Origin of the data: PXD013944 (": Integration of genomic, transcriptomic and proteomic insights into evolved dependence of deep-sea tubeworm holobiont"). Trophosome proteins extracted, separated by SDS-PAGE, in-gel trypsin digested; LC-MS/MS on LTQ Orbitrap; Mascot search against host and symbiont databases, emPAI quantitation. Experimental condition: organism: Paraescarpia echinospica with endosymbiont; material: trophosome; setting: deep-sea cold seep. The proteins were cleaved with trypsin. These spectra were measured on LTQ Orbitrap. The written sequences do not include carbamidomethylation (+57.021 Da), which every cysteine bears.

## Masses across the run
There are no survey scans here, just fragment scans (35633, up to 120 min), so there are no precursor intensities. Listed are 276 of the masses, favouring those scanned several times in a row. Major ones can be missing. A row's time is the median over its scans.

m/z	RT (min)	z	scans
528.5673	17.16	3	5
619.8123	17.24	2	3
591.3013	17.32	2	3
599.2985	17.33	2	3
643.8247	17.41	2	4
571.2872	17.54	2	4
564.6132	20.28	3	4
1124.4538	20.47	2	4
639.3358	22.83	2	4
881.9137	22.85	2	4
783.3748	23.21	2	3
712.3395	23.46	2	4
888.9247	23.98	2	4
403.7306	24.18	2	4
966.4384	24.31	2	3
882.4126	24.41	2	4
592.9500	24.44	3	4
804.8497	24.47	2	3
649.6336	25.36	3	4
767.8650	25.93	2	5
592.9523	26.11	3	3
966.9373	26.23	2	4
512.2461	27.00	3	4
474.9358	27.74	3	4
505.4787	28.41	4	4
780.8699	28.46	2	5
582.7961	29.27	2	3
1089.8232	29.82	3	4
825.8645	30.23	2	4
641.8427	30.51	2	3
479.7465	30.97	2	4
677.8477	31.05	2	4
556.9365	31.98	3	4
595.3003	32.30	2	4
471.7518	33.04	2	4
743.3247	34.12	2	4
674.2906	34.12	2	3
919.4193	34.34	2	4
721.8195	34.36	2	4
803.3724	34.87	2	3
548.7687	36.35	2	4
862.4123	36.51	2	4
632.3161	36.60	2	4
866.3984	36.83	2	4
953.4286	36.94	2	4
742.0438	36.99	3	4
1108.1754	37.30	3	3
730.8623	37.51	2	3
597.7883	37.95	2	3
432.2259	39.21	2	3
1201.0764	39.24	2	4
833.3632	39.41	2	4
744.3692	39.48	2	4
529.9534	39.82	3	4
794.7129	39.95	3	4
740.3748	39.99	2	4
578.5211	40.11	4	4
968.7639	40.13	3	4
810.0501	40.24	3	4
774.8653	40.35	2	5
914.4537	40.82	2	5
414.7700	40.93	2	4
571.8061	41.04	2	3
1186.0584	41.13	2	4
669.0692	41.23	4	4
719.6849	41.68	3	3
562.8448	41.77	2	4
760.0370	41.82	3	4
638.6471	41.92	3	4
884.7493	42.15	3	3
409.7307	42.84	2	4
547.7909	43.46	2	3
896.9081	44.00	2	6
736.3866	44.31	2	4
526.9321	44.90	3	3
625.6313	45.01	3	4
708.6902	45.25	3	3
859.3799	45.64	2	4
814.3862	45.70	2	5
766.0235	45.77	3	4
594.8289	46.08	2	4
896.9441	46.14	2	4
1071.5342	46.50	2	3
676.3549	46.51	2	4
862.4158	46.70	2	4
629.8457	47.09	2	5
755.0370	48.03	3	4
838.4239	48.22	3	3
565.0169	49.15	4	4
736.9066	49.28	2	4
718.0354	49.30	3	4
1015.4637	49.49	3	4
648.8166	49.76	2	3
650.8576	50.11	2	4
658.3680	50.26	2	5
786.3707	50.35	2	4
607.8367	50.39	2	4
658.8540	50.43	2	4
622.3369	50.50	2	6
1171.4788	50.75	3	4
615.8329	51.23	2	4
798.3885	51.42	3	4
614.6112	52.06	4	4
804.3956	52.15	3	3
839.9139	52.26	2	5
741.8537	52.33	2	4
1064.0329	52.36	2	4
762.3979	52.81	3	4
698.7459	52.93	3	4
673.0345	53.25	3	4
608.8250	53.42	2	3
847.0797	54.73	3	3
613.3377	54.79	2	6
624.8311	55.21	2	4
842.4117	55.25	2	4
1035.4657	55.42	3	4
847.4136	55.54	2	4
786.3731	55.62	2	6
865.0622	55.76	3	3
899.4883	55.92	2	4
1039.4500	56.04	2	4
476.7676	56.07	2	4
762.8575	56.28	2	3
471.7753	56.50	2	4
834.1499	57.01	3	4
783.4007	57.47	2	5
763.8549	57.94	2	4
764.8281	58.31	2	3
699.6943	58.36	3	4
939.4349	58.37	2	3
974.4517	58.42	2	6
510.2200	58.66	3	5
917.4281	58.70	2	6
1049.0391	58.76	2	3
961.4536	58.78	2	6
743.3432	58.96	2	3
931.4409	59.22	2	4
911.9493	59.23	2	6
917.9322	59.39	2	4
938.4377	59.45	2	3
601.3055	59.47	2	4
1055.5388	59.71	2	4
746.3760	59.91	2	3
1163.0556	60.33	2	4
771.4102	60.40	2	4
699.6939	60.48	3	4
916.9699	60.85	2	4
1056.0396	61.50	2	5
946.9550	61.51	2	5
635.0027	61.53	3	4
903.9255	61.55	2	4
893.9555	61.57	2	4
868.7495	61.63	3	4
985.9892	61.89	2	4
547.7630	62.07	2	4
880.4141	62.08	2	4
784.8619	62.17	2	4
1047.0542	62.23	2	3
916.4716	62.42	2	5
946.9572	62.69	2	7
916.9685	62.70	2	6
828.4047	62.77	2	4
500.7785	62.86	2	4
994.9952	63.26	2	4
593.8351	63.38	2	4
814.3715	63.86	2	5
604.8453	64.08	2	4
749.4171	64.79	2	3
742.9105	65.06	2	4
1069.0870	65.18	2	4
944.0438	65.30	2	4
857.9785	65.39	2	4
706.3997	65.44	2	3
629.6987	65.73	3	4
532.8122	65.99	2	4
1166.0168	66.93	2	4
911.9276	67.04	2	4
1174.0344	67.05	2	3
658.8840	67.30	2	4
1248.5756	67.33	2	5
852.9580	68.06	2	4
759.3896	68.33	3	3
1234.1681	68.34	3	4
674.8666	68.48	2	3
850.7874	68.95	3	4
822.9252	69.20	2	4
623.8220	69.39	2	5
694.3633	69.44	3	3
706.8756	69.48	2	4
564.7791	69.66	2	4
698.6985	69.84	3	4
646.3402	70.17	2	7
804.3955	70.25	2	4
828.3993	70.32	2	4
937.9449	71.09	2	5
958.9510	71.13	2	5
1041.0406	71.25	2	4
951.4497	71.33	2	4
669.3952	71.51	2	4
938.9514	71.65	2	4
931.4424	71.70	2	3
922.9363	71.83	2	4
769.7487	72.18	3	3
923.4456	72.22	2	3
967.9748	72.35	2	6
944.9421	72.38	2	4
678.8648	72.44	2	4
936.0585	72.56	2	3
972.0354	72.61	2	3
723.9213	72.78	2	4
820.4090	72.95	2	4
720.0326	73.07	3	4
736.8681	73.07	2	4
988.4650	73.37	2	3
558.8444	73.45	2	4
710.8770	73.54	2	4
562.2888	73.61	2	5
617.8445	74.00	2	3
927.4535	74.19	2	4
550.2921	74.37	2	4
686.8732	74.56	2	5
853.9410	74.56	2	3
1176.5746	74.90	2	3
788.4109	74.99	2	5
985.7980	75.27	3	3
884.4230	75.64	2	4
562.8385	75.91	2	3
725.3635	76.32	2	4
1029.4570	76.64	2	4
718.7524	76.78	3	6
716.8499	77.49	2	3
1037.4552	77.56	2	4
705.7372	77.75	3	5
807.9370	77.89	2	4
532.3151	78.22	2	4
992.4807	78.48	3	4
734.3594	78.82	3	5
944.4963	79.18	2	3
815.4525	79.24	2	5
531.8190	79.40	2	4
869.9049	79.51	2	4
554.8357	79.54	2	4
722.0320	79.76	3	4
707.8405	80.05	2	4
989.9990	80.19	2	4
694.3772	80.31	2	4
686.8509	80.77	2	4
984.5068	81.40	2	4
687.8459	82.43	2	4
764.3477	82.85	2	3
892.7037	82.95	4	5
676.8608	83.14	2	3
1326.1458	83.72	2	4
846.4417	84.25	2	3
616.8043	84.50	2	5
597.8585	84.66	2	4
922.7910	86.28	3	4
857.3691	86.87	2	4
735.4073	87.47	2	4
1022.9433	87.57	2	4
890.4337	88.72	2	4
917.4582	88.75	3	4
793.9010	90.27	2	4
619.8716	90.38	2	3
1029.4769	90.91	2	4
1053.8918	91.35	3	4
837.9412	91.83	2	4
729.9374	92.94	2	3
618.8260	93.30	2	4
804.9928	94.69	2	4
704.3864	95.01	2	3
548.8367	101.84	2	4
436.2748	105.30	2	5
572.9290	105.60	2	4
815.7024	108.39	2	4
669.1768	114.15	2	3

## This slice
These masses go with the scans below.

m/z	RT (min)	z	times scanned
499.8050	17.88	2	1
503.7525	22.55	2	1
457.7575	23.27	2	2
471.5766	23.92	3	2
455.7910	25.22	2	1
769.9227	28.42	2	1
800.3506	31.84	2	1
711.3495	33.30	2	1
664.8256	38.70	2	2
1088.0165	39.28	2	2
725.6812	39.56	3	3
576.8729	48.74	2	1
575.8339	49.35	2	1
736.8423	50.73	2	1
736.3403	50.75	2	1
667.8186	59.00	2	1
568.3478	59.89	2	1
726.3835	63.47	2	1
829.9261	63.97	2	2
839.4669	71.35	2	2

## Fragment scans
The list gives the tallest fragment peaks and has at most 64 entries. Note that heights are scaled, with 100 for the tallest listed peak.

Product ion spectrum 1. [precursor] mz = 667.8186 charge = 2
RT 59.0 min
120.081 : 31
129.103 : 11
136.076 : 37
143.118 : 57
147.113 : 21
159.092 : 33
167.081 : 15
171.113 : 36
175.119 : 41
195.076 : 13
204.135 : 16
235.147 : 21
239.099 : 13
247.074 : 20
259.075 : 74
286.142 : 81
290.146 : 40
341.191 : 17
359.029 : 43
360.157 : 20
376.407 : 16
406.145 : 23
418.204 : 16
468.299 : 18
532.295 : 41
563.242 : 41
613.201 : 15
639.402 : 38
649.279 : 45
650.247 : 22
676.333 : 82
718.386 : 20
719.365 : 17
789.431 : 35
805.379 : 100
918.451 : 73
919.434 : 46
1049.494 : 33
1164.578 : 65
Match: AVDMLELTGDDR, very high
Matched peaks: [(143.118, "a_2"), (171.113, "b_2"), (175.119, "y_1"), (247.074, "internal-DM"), (286.142, "b_3"), (290.146, "y_2"), (360.157, "internal-DML"), (563.242, "y_5"), (676.333, "y_6"), (805.379, "y_7"), (918.451, "y_8"), (1049.494, "y_9")]

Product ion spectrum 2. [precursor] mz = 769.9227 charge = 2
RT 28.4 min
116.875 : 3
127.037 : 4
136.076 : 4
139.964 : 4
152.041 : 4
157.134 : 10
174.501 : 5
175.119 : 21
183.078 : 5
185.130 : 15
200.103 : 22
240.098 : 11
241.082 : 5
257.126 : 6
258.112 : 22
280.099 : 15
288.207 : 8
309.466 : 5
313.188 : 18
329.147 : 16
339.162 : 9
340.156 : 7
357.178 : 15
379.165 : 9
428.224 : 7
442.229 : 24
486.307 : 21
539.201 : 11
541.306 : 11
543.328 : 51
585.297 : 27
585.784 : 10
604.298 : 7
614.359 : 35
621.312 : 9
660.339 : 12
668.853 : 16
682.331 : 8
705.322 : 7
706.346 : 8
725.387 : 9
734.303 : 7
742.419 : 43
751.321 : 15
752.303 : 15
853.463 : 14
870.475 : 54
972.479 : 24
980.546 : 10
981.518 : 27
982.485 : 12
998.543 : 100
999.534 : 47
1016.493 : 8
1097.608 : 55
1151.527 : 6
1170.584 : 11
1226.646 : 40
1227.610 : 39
Match: LAQEVQQQAGPTLR, very high
Matched peaks: [(157.134, "a_2"), (175.119, "y_1"), (185.130, "b_2"), (200.103, "internal-AQ"), (257.126, "internal-QQ"), (288.207, "y_2"), (313.188, "b_3"), (329.147, "internal-AQE"), (357.178, "internal-QEV"), (442.229, "b_4"), (486.307, "y_4"), (541.306, "b_5"), (543.328, "y_5"), (614.359, "y_6"), (668.853, "y_12-H2O++"), (725.387, "y_7-NH3"), (742.419, "y_7"), (853.463, "y_8-NH3"), (870.475, "y_8"), (980.546, "y_9-H2O"), (981.518, "y_9-NH3"), (998.543, "y_9"), (1097.608, "y_10"), (1226.646, "y_11")]

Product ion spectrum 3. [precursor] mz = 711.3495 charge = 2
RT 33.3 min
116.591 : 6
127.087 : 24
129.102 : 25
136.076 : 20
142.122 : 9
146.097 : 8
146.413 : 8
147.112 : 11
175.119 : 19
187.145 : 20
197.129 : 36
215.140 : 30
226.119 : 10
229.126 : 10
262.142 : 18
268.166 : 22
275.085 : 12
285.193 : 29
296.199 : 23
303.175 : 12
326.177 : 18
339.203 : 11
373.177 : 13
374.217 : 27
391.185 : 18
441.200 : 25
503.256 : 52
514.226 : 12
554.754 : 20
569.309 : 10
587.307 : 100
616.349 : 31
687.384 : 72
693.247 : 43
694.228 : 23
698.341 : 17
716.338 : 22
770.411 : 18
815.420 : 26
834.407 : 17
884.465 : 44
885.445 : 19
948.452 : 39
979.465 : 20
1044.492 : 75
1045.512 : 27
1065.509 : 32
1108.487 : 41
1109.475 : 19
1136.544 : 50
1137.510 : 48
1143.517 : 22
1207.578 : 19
Match: LTVCNM[Oxidation]AIEAGAR, very high
Matched peaks: [(175.119, "y_1"), (187.145, "a_2"), (197.129, "b_2-H2O"), (215.140, "b_2"), (229.126, "y_2-NH3"), (296.199, "b_3-H2O"), (303.175, "y_3"), (374.217, "y_4"), (503.256, "y_5"), (554.754, "y_10++"), (616.349, "y_6"), (687.384, "y_7"), (770.411, "y_8-CH4SO"), (834.407, "y_8"), (884.465, "y_9-CH4SO"), (948.452, "y_9"), (1044.492, "y_10-CH4SO"), (1108.487, "y_10"), (1207.578, "y_11")]

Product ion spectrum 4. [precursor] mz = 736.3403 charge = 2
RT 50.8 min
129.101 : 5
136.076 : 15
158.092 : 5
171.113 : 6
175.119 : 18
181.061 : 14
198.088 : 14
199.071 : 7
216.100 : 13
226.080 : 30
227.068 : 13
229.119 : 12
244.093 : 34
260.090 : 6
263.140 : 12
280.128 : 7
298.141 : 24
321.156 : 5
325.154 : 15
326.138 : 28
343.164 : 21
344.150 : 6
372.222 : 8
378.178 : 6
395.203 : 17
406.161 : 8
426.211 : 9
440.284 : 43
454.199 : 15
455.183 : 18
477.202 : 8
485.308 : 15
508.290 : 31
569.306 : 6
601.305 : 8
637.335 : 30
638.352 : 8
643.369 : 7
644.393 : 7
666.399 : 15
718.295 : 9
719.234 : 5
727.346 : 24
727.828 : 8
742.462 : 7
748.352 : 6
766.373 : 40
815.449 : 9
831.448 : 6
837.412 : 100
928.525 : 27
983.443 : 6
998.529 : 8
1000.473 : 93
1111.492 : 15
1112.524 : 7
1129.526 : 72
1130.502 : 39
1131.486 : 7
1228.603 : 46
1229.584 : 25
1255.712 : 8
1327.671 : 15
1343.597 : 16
Match: QDVEYAEELGYR, very high
Matched peaks: [(136.076, "immonium Y"), (158.092, "y_1-NH3"), (171.113, "internal-LG"), (175.119, "y_1"), (216.100, "a_2"), (226.080, "b_2-H2O"), (227.068, "b_2-NH3"), (229.119, "internal-VE"), (244.093, "b_2"), (321.156, "y_2-NH3"), (325.154, "b_3-H2O"), (326.138, "b_3-NH3"), (343.164, "b_3"), (378.178, "y_3-NH3"), (395.203, "y_3"), (454.199, "b_4-H2O"), (455.183, "b_4-NH3"), (508.290, "y_4"), (637.335, "y_5"), (727.346, "precursor-H2O++"), (727.828, "precursor-NH3++"), (748.352, "y_6-H2O"), (766.373, "y_6"), (837.412, "y_7"), (983.443, "y_8-NH3"), (1000.473, "y_8"), (1111.492, "y_9-H2O"), (1129.526, "y_9"), (1228.603, "y_10"), (1343.597, "y_11")]

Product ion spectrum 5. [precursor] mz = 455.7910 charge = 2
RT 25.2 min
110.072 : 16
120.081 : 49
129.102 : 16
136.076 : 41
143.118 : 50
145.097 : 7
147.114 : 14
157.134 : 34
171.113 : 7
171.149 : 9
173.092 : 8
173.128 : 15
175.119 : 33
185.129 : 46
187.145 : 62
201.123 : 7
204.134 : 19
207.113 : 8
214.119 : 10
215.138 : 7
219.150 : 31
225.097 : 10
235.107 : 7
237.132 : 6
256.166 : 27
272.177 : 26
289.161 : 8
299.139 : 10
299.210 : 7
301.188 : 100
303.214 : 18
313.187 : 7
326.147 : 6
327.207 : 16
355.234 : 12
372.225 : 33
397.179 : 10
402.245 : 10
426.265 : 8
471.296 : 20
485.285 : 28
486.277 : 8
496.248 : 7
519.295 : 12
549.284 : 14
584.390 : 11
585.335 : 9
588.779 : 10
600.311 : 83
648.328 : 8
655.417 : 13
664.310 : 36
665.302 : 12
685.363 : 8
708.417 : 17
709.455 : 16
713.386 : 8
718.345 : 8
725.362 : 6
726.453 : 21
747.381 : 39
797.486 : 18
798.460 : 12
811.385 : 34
Match: IAAAIVAPGK, very high
Matched peaks: [(129.102, "y_1-H2O"), (147.114, "y_1"), (157.134, "a_2"), (185.129, "b_2"), (204.134, "y_2"), (214.119, "internal-AAA"), (256.166, "b_3"), (299.210, "a_4"), (301.188, "y_3"), (327.207, "b_4"), (355.234, "internal-AAIV"), (372.225, "y_4"), (471.296, "y_5"), (655.417, "y_7"), (726.453, "y_8"), (797.486, "y_9")]

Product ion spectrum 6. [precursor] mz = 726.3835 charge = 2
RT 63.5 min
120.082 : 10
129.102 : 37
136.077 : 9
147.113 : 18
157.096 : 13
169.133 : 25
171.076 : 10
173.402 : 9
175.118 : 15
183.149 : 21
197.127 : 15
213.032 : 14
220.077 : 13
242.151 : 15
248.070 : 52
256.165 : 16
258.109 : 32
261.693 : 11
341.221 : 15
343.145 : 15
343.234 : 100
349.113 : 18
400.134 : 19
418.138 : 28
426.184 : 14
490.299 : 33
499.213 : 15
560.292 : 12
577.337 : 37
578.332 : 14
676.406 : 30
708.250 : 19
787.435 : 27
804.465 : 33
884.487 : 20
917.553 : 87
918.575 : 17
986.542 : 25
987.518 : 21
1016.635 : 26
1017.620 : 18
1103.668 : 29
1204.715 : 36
Match: SCTSVLQVSFPVK, very high
Matched peaks: [(120.082, "immonium F"), (129.102, "y_1-H2O"), (147.113, "y_1"), (220.077, "a_2"), (242.151, "internal-LQ"), (248.070, "b_2"), (341.221, "internal-VLQ"), (343.234, "y_3"), (349.113, "b_3"), (418.138, "b_4-H2O"), (490.299, "y_4"), (577.337, "y_5"), (676.406, "y_6"), (787.435, "y_7-NH3"), (804.465, "y_7"), (917.553, "y_8"), (1103.668, "y_10"), (1204.715, "y_11")]

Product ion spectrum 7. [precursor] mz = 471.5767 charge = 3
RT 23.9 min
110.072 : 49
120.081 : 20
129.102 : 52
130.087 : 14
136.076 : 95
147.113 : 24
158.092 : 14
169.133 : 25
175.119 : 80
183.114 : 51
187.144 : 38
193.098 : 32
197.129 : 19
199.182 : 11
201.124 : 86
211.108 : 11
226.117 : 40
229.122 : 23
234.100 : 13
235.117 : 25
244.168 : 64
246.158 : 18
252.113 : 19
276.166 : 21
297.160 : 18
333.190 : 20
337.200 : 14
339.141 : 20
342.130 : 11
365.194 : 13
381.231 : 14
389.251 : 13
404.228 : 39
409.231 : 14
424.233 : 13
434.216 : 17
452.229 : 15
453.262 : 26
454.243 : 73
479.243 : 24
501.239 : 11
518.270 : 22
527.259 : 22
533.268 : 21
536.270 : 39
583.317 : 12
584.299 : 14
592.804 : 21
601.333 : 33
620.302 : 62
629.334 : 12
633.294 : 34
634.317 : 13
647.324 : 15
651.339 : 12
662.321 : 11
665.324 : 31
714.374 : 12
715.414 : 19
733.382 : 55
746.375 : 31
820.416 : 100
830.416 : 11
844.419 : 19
Match: EVLGGHSLSEASAR, very high
Matched peaks: [(110.072, "immonium H"), (158.092, "y_1-NH3"), (175.119, "y_1"), (201.124, "a_2"), (211.108, "b_2-H2O"), (229.122, "b_2"), (246.158, "y_2"), (252.113, "internal-GGH"), (297.160, "b_6++"), (333.190, "y_3"), (339.141, "internal-GGHS"), (365.194, "internal-LGGH"), (404.228, "y_4"), (479.243, "y_9++"), (527.259, "y_11-H2O++"), (533.268, "y_5"), (536.270, "y_11++"), (584.299, "y_12-NH3++"), (592.804, "y_12++"), (620.302, "y_6"), (662.321, "b_7-H2O"), (733.382, "y_7"), (820.416, "y_8")]

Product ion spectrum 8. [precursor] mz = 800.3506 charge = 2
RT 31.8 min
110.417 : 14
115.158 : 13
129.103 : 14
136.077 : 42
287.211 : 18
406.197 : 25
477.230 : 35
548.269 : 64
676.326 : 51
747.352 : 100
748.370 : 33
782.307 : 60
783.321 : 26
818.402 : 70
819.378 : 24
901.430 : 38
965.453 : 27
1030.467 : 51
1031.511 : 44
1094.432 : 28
Match: VADGYEM[Oxidation]AAQAACAR, high
Matched peaks: [(136.077, "immonium Y"), (406.197, "y_3"), (477.230, "y_4"), (548.269, "y_5"), (676.326, "y_6"), (747.352, "y_7"), (782.307, "b_7"), (818.402, "y_8"), (965.453, "y_9")]

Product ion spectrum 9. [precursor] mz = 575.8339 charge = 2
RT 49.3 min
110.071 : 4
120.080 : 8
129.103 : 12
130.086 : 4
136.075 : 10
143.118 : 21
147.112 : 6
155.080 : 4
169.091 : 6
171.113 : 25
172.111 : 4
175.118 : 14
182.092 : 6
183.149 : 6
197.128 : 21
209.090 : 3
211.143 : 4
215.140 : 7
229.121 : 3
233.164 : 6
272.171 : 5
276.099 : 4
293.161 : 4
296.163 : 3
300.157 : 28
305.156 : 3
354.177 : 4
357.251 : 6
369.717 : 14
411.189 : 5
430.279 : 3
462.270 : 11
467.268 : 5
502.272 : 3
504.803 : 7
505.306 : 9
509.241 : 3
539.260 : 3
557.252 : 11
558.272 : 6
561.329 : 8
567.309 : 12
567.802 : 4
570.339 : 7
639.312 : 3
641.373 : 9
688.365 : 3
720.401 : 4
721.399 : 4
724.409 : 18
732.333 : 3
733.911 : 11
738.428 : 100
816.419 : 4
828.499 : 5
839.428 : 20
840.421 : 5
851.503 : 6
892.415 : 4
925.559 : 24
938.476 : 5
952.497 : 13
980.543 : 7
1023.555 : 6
Match: GIEIPAGQLPR, very high
Matched peaks: [(143.118, "a_2"), (171.113, "b_2"), (175.118, "y_1"), (183.149, "internal-IP-CO"), (211.143, "internal-IP"), (272.171, "y_2"), (300.157, "b_3"), (354.177, "internal-PAGQ"), (369.717, "y_7++"), (567.309, "precursor-NH3++"), (570.339, "y_5"), (641.373, "y_6"), (721.399, "y_7-NH3"), (738.428, "y_7"), (851.503, "y_8"), (980.543, "y_9")]

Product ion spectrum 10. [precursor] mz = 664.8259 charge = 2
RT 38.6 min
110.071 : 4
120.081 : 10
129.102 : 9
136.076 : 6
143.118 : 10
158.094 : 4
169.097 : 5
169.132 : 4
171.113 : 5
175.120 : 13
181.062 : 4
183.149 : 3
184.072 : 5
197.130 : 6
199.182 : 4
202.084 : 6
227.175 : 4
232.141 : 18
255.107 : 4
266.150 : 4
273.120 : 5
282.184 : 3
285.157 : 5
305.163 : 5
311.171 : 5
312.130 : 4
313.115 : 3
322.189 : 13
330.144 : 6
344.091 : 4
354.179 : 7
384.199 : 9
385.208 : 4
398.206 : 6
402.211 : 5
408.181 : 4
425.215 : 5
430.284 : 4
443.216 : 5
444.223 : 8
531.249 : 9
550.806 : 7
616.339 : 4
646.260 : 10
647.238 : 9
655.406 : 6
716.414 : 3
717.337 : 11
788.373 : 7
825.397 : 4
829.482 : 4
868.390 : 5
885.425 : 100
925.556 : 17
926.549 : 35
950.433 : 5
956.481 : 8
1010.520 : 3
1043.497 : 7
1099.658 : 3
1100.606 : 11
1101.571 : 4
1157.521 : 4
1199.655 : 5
Match: no peptide assigned
Part of the spectrum fits: GINSAPAWSPDGR (2+), giving b_2 171.113, y_1 175.120, y_2 232.141, b_3 285.157, y_4 444.223, y_5 531.249, y_7 788.373, y_8 885.425, y_10 1043.497

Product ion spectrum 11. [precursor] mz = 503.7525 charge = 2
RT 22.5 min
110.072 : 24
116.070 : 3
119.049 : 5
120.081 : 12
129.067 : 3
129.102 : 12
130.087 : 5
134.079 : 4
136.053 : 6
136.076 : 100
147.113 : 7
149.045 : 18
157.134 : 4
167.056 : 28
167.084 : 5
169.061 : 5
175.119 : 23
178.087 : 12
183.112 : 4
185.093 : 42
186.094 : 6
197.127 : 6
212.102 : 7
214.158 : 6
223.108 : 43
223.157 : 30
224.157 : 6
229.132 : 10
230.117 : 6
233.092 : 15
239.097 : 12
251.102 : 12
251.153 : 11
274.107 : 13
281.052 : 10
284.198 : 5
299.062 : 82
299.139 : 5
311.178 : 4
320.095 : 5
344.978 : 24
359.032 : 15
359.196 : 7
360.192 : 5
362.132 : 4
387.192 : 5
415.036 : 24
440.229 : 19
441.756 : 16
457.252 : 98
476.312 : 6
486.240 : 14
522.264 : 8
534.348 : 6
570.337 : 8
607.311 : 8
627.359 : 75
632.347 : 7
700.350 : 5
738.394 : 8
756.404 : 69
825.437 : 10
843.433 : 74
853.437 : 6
Match: YSEGLPNAR, very high
Matched peaks: [(136.076, "immonium Y"), (175.119, "y_1"), (212.102, "internal-PN"), (223.108, "a_2"), (229.132, "y_4++"), (233.092, "b_2-H2O"), (251.102, "b_2"), (362.132, "b_3-H2O"), (440.229, "y_4-NH3"), (457.252, "y_4"), (570.337, "y_5"), (627.359, "y_6"), (738.394, "y_7-H2O"), (756.404, "y_7"), (843.433, "y_8")]

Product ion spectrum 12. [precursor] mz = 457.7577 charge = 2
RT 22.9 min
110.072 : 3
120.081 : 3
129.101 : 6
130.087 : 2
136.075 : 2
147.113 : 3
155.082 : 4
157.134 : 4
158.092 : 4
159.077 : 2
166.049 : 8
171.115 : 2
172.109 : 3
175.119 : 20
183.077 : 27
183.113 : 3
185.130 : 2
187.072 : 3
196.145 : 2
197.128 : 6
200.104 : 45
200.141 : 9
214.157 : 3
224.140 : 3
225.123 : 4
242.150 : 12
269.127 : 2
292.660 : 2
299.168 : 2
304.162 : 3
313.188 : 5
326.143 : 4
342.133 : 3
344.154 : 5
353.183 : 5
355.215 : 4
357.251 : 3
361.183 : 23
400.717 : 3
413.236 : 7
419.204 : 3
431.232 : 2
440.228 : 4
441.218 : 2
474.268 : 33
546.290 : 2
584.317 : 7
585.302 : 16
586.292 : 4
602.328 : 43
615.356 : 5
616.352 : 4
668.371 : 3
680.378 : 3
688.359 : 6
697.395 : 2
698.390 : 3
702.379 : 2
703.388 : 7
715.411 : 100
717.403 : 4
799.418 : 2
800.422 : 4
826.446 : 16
Match: AQLQLGER, very high
Matched peaks: [(158.092, "y_1-NH3"), (159.077, "internal-GE-CO"), (171.115, "internal-LG"), (172.109, "a_2"), (175.119, "y_1"), (183.077, "b_2-NH3"), (187.072, "internal-GE"), (200.104, "b_2"), (214.157, "internal-QL-CO"), (242.150, "internal-QL"), (292.660, "y_5-H2O++"), (304.162, "y_2"), (313.188, "b_3"), (344.154, "y_3-NH3"), (361.183, "y_3"), (413.236, "y_7-H2O++"), (474.268, "y_4"), (584.317, "y_5-H2O"), (585.302, "y_5-NH3"), (602.328, "y_5"), (697.395, "y_6-H2O"), (698.390, "y_6-NH3"), (715.411, "y_6"), (826.446, "y_7-NH3")]

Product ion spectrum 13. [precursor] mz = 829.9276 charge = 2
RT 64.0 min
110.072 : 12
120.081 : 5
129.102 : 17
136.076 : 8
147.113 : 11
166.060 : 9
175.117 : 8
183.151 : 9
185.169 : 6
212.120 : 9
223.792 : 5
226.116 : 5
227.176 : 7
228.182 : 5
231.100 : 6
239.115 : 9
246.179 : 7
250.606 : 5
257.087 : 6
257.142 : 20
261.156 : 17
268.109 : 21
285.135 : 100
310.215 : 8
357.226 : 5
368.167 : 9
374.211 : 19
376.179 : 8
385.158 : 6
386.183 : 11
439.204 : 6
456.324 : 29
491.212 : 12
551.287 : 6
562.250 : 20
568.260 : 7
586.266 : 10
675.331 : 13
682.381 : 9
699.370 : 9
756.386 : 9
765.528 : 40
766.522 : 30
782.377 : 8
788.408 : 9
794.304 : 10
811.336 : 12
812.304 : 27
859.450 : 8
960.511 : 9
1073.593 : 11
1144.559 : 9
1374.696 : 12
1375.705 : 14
Match: FHTEALTALLADDNK, very high
Matched peaks: [(110.072, "immonium H"), (120.081, "immonium F"), (129.102, "y_1-H2O"), (147.113, "y_1"), (227.176, "internal-LL"), (231.100, "internal-TE"), (239.115, "internal-HT"), (257.142, "a_2"), (261.156, "y_2"), (285.135, "b_2"), (368.167, "b_3-H2O"), (376.179, "y_3"), (386.183, "b_3"), (491.212, "y_4"), (562.250, "y_5"), (568.260, "b_5-H2O"), (586.266, "b_5"), (675.331, "y_6"), (756.386, "y_14++"), (782.377, "b_7-H2O"), (788.408, "y_7"), (859.450, "y_8"), (960.511, "y_9"), (1073.593, "y_10"), (1374.696, "y_13"), (1375.705, "y_13 M+1")]

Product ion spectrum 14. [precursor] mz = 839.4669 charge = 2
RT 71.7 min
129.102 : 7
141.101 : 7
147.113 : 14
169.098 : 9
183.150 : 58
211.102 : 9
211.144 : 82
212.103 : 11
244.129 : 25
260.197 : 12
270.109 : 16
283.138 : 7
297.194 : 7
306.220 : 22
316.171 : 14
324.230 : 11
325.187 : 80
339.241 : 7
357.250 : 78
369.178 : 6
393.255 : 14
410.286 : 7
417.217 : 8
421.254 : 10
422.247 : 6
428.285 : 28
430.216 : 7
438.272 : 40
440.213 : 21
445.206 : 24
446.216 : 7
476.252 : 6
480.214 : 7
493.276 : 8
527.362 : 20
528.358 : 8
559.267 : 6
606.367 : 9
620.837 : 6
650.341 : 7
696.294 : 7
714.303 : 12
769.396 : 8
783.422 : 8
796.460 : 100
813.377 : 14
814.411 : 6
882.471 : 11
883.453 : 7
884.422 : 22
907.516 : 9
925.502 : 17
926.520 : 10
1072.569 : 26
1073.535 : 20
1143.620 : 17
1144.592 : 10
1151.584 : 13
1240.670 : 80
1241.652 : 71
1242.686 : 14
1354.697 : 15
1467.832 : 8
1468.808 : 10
Match: IPLNPAFEPGDVAPLK, very high
Matched peaks: [(129.102, "y_1-H2O"), (141.101, "internal-PA-CO"), (147.113, "y_1"), (169.098, "internal-PA"), (183.150, "a_2"), (211.144, "b_2"), (212.103, "internal-NP"), (260.197, "y_2"), (270.109, "internal-PGD"), (283.138, "internal-NPA"), (306.220, "b_3-H2O"), (324.230, "b_3"), (325.187, "internal-PLN"), (339.241, "y_3-H2O"), (357.250, "y_3"), (369.178, "internal-PGDV"), (428.285, "y_4"), (438.272, "b_4"), (440.213, "internal-PGDVA"), (445.206, "internal-PAFE"), (493.276, "internal-PLNPA"), (527.362, "y_5"), (606.367, "b_6"), (620.837, "y_12++"), (796.460, "y_8"), (882.471, "b_8"), (925.502, "y_9"), (1072.569, "y_10"), (1143.620, "y_11"), (1151.584, "b_11"), (1240.670, "y_12"), (1354.697, "y_13")]

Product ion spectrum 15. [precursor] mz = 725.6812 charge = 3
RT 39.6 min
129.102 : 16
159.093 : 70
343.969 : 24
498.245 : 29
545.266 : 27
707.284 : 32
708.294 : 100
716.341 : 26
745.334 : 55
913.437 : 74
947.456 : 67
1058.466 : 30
Match: KESAEAEPAWQGCGQEVGLK isolated at M+1, low
Matched peaks: [(129.102, "y_1-H2O"), (159.093, "immonium W"), (545.266, "b_5"), (745.334, "b_7"), (913.437, "b_9"), (947.456, "y_9")]

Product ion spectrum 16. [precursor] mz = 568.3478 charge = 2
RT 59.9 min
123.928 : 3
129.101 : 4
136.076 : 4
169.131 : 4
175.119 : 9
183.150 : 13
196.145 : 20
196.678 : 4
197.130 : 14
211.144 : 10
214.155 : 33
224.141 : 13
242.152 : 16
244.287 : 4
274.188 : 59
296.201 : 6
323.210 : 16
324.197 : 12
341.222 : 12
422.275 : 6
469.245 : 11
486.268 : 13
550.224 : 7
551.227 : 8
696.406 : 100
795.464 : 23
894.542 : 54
Match: QIVVPLPDVR, very high
Matched peaks: [(175.119, "y_1"), (183.150, "internal-PL-CO"), (197.130, "internal-VP"), (211.144, "internal-PL"), (214.155, "a_2"), (224.141, "b_2-H2O"), (242.152, "b_2"), (274.188, "y_2"), (323.210, "b_3-H2O"), (341.222, "b_3"), (422.275, "b_4-H2O"), (469.245, "y_4-NH3"), (486.268, "y_4"), (696.406, "y_6"), (894.542, "y_8")]

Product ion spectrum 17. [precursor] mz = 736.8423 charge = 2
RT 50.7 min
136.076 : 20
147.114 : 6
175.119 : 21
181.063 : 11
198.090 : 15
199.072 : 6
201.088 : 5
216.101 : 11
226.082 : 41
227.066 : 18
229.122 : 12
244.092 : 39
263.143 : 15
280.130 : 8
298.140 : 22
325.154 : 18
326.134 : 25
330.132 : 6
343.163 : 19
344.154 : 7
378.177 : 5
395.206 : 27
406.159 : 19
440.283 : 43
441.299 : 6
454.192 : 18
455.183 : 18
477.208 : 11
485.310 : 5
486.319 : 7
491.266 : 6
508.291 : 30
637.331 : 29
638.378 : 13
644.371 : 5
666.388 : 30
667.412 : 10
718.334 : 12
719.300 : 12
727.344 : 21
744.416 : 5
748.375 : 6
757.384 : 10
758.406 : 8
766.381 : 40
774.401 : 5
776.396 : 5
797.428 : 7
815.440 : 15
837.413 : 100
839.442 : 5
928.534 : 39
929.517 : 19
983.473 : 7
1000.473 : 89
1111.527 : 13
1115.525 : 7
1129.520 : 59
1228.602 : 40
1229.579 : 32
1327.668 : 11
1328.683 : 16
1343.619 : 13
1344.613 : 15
Match: QDVEYAEELGYR isolated at M+1, very high
Matched peaks: [(136.076, "immonium Y"), (175.119, "y_1"), (201.088, "internal-AE"), (216.101, "a_2"), (226.082, "b_2-H2O"), (227.066, "b_2-NH3"), (229.122, "internal-VE"), (244.092, "b_2"), (325.154, "b_3-H2O"), (326.134, "b_3-NH3"), (330.132, "internal-AEE"), (343.163, "b_3"), (378.177, "y_3-NH3"), (395.206, "y_3"), (454.192, "b_4-H2O"), (455.183, "b_4-NH3"), (491.266, "y_4-NH3"), (508.291, "y_4"), (637.331, "y_5"), (727.344, "precursor-H2O++"), (748.375, "y_6-H2O"), (766.381, "y_6"), (837.413, "y_7"), (1000.473, "y_8"), (1129.520, "y_9"), (1228.602, "y_10"), (1343.619, "y_11"), (1344.613, "y_11 M+1")]

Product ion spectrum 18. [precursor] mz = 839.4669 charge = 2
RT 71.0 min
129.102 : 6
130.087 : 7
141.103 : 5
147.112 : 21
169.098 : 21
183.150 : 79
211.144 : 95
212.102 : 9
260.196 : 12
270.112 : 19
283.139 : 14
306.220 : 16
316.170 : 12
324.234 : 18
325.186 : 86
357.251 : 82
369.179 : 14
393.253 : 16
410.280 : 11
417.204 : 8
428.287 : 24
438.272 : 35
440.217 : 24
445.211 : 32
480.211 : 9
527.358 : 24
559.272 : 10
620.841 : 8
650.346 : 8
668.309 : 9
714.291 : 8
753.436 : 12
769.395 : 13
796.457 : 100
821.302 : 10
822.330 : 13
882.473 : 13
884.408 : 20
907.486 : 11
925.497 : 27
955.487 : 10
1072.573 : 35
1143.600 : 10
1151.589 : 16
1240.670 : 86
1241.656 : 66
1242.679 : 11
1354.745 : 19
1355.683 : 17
The same precursor as scan 14. Shared peaks include scan 14's y_4, y_5, y_8, y_9, y_10, y_11, y_12 and y_12++.
Match: IPLNPAFEPGDVAPLK, very high
Matched peaks: [(129.102, "y_1-H2O"), (130.087, "y_1-NH3"), (141.103, "internal-PA-CO"), (147.112, "y_1"), (169.098, "internal-PA"), (183.150, "a_2"), (211.144, "b_2"), (212.102, "internal-NP"), (260.196, "y_2"), (270.112, "internal-PGD"), (283.139, "internal-NPA"), (306.220, "b_3-H2O"), (324.234, "b_3"), (325.186, "internal-PLN"), (357.251, "y_3"), (369.179, "internal-PGDV"), (428.287, "y_4"), (438.272, "b_4"), (440.217, "internal-PGDVA"), (445.211, "internal-PAFE"), (527.358, "y_5"), (620.841, "y_12++"), (753.436, "b_7"), (796.457, "y_8"), (882.473, "b_8"), (907.486, "y_9-H2O"), (925.497, "y_9"), (1072.573, "y_10"), (1143.600, "y_11"), (1151.589, "b_11"), (1240.670, "y_12")]

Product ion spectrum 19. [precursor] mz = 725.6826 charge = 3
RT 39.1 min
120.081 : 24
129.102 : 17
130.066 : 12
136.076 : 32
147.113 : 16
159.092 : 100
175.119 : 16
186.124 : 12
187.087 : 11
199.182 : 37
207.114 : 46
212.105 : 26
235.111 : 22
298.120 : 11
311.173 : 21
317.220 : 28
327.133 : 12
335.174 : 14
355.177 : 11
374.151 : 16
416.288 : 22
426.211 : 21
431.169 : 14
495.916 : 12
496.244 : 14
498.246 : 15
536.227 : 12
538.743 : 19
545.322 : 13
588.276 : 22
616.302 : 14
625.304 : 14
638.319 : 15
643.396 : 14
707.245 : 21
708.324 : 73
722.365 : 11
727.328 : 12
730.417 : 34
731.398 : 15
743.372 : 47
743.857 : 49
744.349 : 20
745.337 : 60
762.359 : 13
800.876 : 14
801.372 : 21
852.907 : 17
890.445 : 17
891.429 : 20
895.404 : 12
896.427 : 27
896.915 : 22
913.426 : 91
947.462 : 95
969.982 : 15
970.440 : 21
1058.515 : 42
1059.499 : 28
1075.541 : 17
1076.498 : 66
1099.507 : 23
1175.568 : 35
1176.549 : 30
Match: KESAEAEPAWQGCGQEVGLK isolated at M+1, very high
Matched peaks: [(129.102, "y_1-H2O"), (147.113, "y_1"), (159.092, "immonium W"), (317.220, "y_3"), (355.177, "internal-PAW"), (416.288, "y_4"), (545.322, "y_5"), (616.302, "b_6"), (727.328, "b_7-H2O"), (730.417, "y_7"), (745.337, "b_7"), (890.445, "y_8"), (895.404, "b_9-H2O"), (913.426, "b_9"), (947.462, "y_9"), (1099.507, "b_10")]

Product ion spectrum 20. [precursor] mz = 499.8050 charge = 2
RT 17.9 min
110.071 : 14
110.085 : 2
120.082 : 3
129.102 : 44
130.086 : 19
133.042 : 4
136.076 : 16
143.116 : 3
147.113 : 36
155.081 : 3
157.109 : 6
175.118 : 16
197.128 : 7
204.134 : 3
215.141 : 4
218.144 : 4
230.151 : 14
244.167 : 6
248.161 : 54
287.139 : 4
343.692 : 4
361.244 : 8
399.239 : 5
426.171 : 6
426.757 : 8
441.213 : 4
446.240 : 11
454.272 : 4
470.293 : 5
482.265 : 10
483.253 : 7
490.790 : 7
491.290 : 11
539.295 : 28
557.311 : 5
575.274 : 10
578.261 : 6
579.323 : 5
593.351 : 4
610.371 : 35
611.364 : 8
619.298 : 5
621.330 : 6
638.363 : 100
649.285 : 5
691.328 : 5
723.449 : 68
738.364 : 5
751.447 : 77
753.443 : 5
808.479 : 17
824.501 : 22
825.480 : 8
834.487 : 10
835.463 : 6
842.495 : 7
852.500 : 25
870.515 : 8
Match: RPVEGVITK, very high
Matched peaks: [(129.102, "y_1-H2O"), (130.086, "y_1-NH3"), (147.113, "y_1"), (197.128, "internal-PV"), (215.141, "internal-IT"), (230.151, "y_2-H2O"), (248.161, "y_2"), (361.244, "y_3"), (426.757, "b_8++"), (482.265, "b_4"), (490.790, "precursor-H2O++"), (491.290, "precursor-NH3++"), (539.295, "b_5"), (610.371, "a_6"), (621.330, "b_6-NH3"), (638.363, "b_6"), (723.449, "a_7"), (751.447, "b_7"), (824.501, "y_8-H2O"), (825.480, "y_8-NH3"), (834.487, "b_8-H2O"), (835.463, "b_8-NH3"), (842.495, "y_8"), (852.500, "b_8")]

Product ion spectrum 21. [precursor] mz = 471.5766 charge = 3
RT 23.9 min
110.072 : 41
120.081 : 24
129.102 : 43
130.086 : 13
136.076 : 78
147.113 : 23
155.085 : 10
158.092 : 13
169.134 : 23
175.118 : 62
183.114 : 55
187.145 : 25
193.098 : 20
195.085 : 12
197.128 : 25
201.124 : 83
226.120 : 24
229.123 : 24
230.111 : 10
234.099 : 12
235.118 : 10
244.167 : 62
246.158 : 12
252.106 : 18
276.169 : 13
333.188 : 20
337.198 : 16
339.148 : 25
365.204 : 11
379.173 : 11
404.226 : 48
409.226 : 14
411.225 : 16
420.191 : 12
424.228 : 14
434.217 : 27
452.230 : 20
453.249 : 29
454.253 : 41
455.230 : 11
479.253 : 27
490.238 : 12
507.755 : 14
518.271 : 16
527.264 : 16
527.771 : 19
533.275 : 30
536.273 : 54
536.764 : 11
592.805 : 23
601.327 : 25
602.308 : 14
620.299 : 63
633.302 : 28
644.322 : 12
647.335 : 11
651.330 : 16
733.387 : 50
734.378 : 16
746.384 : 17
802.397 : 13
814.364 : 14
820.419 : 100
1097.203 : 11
The same precursor as scan 7 and at about the same time. Recurring here: that scan's y_3, y_4, y_5, y_6, y_7, y_8, y_11++ and y_12++.
Match: EVLGGHSLSEASAR, very high
Matched peaks: [(110.072, "immonium H"), (158.092, "y_1-NH3"), (175.118, "y_1"), (201.124, "a_2"), (246.158, "y_2"), (333.188, "y_3"), (404.226, "y_4"), (507.755, "y_10++"), (527.264, "y_11-H2O++"), (533.275, "y_5"), (536.273, "y_11++"), (592.805, "y_12++"), (620.299, "y_6"), (733.387, "y_7"), (802.397, "y_8-H2O"), (820.419, "y_8")]

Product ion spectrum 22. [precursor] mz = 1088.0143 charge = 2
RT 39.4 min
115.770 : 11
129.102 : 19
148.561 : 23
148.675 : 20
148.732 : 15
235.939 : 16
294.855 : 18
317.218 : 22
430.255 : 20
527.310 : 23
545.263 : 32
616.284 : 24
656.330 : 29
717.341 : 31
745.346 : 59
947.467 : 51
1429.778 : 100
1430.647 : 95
Match: KESAEAEPAWQGCGQEVGLK isolated at M+1, high
Matched peaks: [(129.102, "y_1-H2O"), (317.218, "y_3"), (527.310, "y_5-H2O"), (545.263, "b_5"), (616.284, "b_6"), (717.341, "a_7"), (745.346, "b_7"), (947.467, "y_9")]

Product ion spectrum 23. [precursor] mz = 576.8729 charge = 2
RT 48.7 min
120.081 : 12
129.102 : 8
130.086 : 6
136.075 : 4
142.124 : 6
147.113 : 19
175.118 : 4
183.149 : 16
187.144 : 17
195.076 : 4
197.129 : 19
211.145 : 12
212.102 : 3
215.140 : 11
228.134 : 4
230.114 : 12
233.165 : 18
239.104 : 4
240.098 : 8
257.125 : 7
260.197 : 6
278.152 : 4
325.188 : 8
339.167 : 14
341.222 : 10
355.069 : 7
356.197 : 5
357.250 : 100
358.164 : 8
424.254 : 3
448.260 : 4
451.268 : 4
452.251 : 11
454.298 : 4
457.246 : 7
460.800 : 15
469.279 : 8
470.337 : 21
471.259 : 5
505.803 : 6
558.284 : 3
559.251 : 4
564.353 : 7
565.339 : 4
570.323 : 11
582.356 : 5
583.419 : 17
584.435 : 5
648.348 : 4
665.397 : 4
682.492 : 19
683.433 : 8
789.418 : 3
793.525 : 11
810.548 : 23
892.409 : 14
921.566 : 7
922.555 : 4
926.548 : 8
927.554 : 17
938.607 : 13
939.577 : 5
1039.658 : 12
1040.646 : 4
Match: ITQQVLIPIK, very high
Matched peaks: [(129.102, "y_1-H2O"), (130.086, "y_1-NH3"), (147.113, "y_1"), (183.149, "internal-IP-CO"), (187.144, "a_2"), (197.129, "b_2-H2O"), (211.145, "internal-IP"), (212.102, "internal-TQ-H2O"), (215.140, "b_2"), (228.134, "internal-QV"), (230.114, "internal-TQ"), (257.125, "internal-QQ"), (260.197, "y_2"), (325.188, "b_3-H2O"), (341.222, "internal-QVL"), (356.197, "internal-QQV"), (357.250, "y_3"), (469.279, "internal-QQVL"), (470.337, "y_4"), (471.259, "b_4"), (570.323, "b_5"), (583.419, "y_5"), (665.397, "b_6-H2O"), (682.492, "y_6"), (793.525, "y_7-NH3"), (810.548, "y_7"), (938.607, "y_8"), (1039.658, "y_9")]

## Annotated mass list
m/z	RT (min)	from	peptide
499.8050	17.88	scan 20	RPVEGVITK
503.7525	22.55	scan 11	YSEGLPNAR
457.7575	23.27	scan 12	AQLQLGER
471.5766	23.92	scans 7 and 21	EVLGGHSLSEASAR
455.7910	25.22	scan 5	IAAAIVAPGK
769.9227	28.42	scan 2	LAQEVQQQAGPTLR
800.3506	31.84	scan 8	VADGYEM[Oxidation]AAQAACAR
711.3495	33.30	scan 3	LTVCNM[Oxidation]AIEAGAR
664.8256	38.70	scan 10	not assigned
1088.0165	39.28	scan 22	KESAEAEPAWQGCGQEVGLK isolated at M+1
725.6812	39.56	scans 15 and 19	KESAEAEPAWQGCGQEVGLK isolated at M+1
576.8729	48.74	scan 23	ITQQVLIPIK
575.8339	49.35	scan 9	GIEIPAGQLPR
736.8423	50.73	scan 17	QDVEYAEELGYR isolated at M+1
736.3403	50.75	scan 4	QDVEYAEELGYR
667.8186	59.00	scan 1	AVDMLELTGDDR
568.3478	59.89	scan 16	QIVVPLPDVR
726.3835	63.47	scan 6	SCTSVLQVSFPVK
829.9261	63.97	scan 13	FHTEALTALLADDNK
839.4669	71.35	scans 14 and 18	IPLNPAFEPGDVAPLK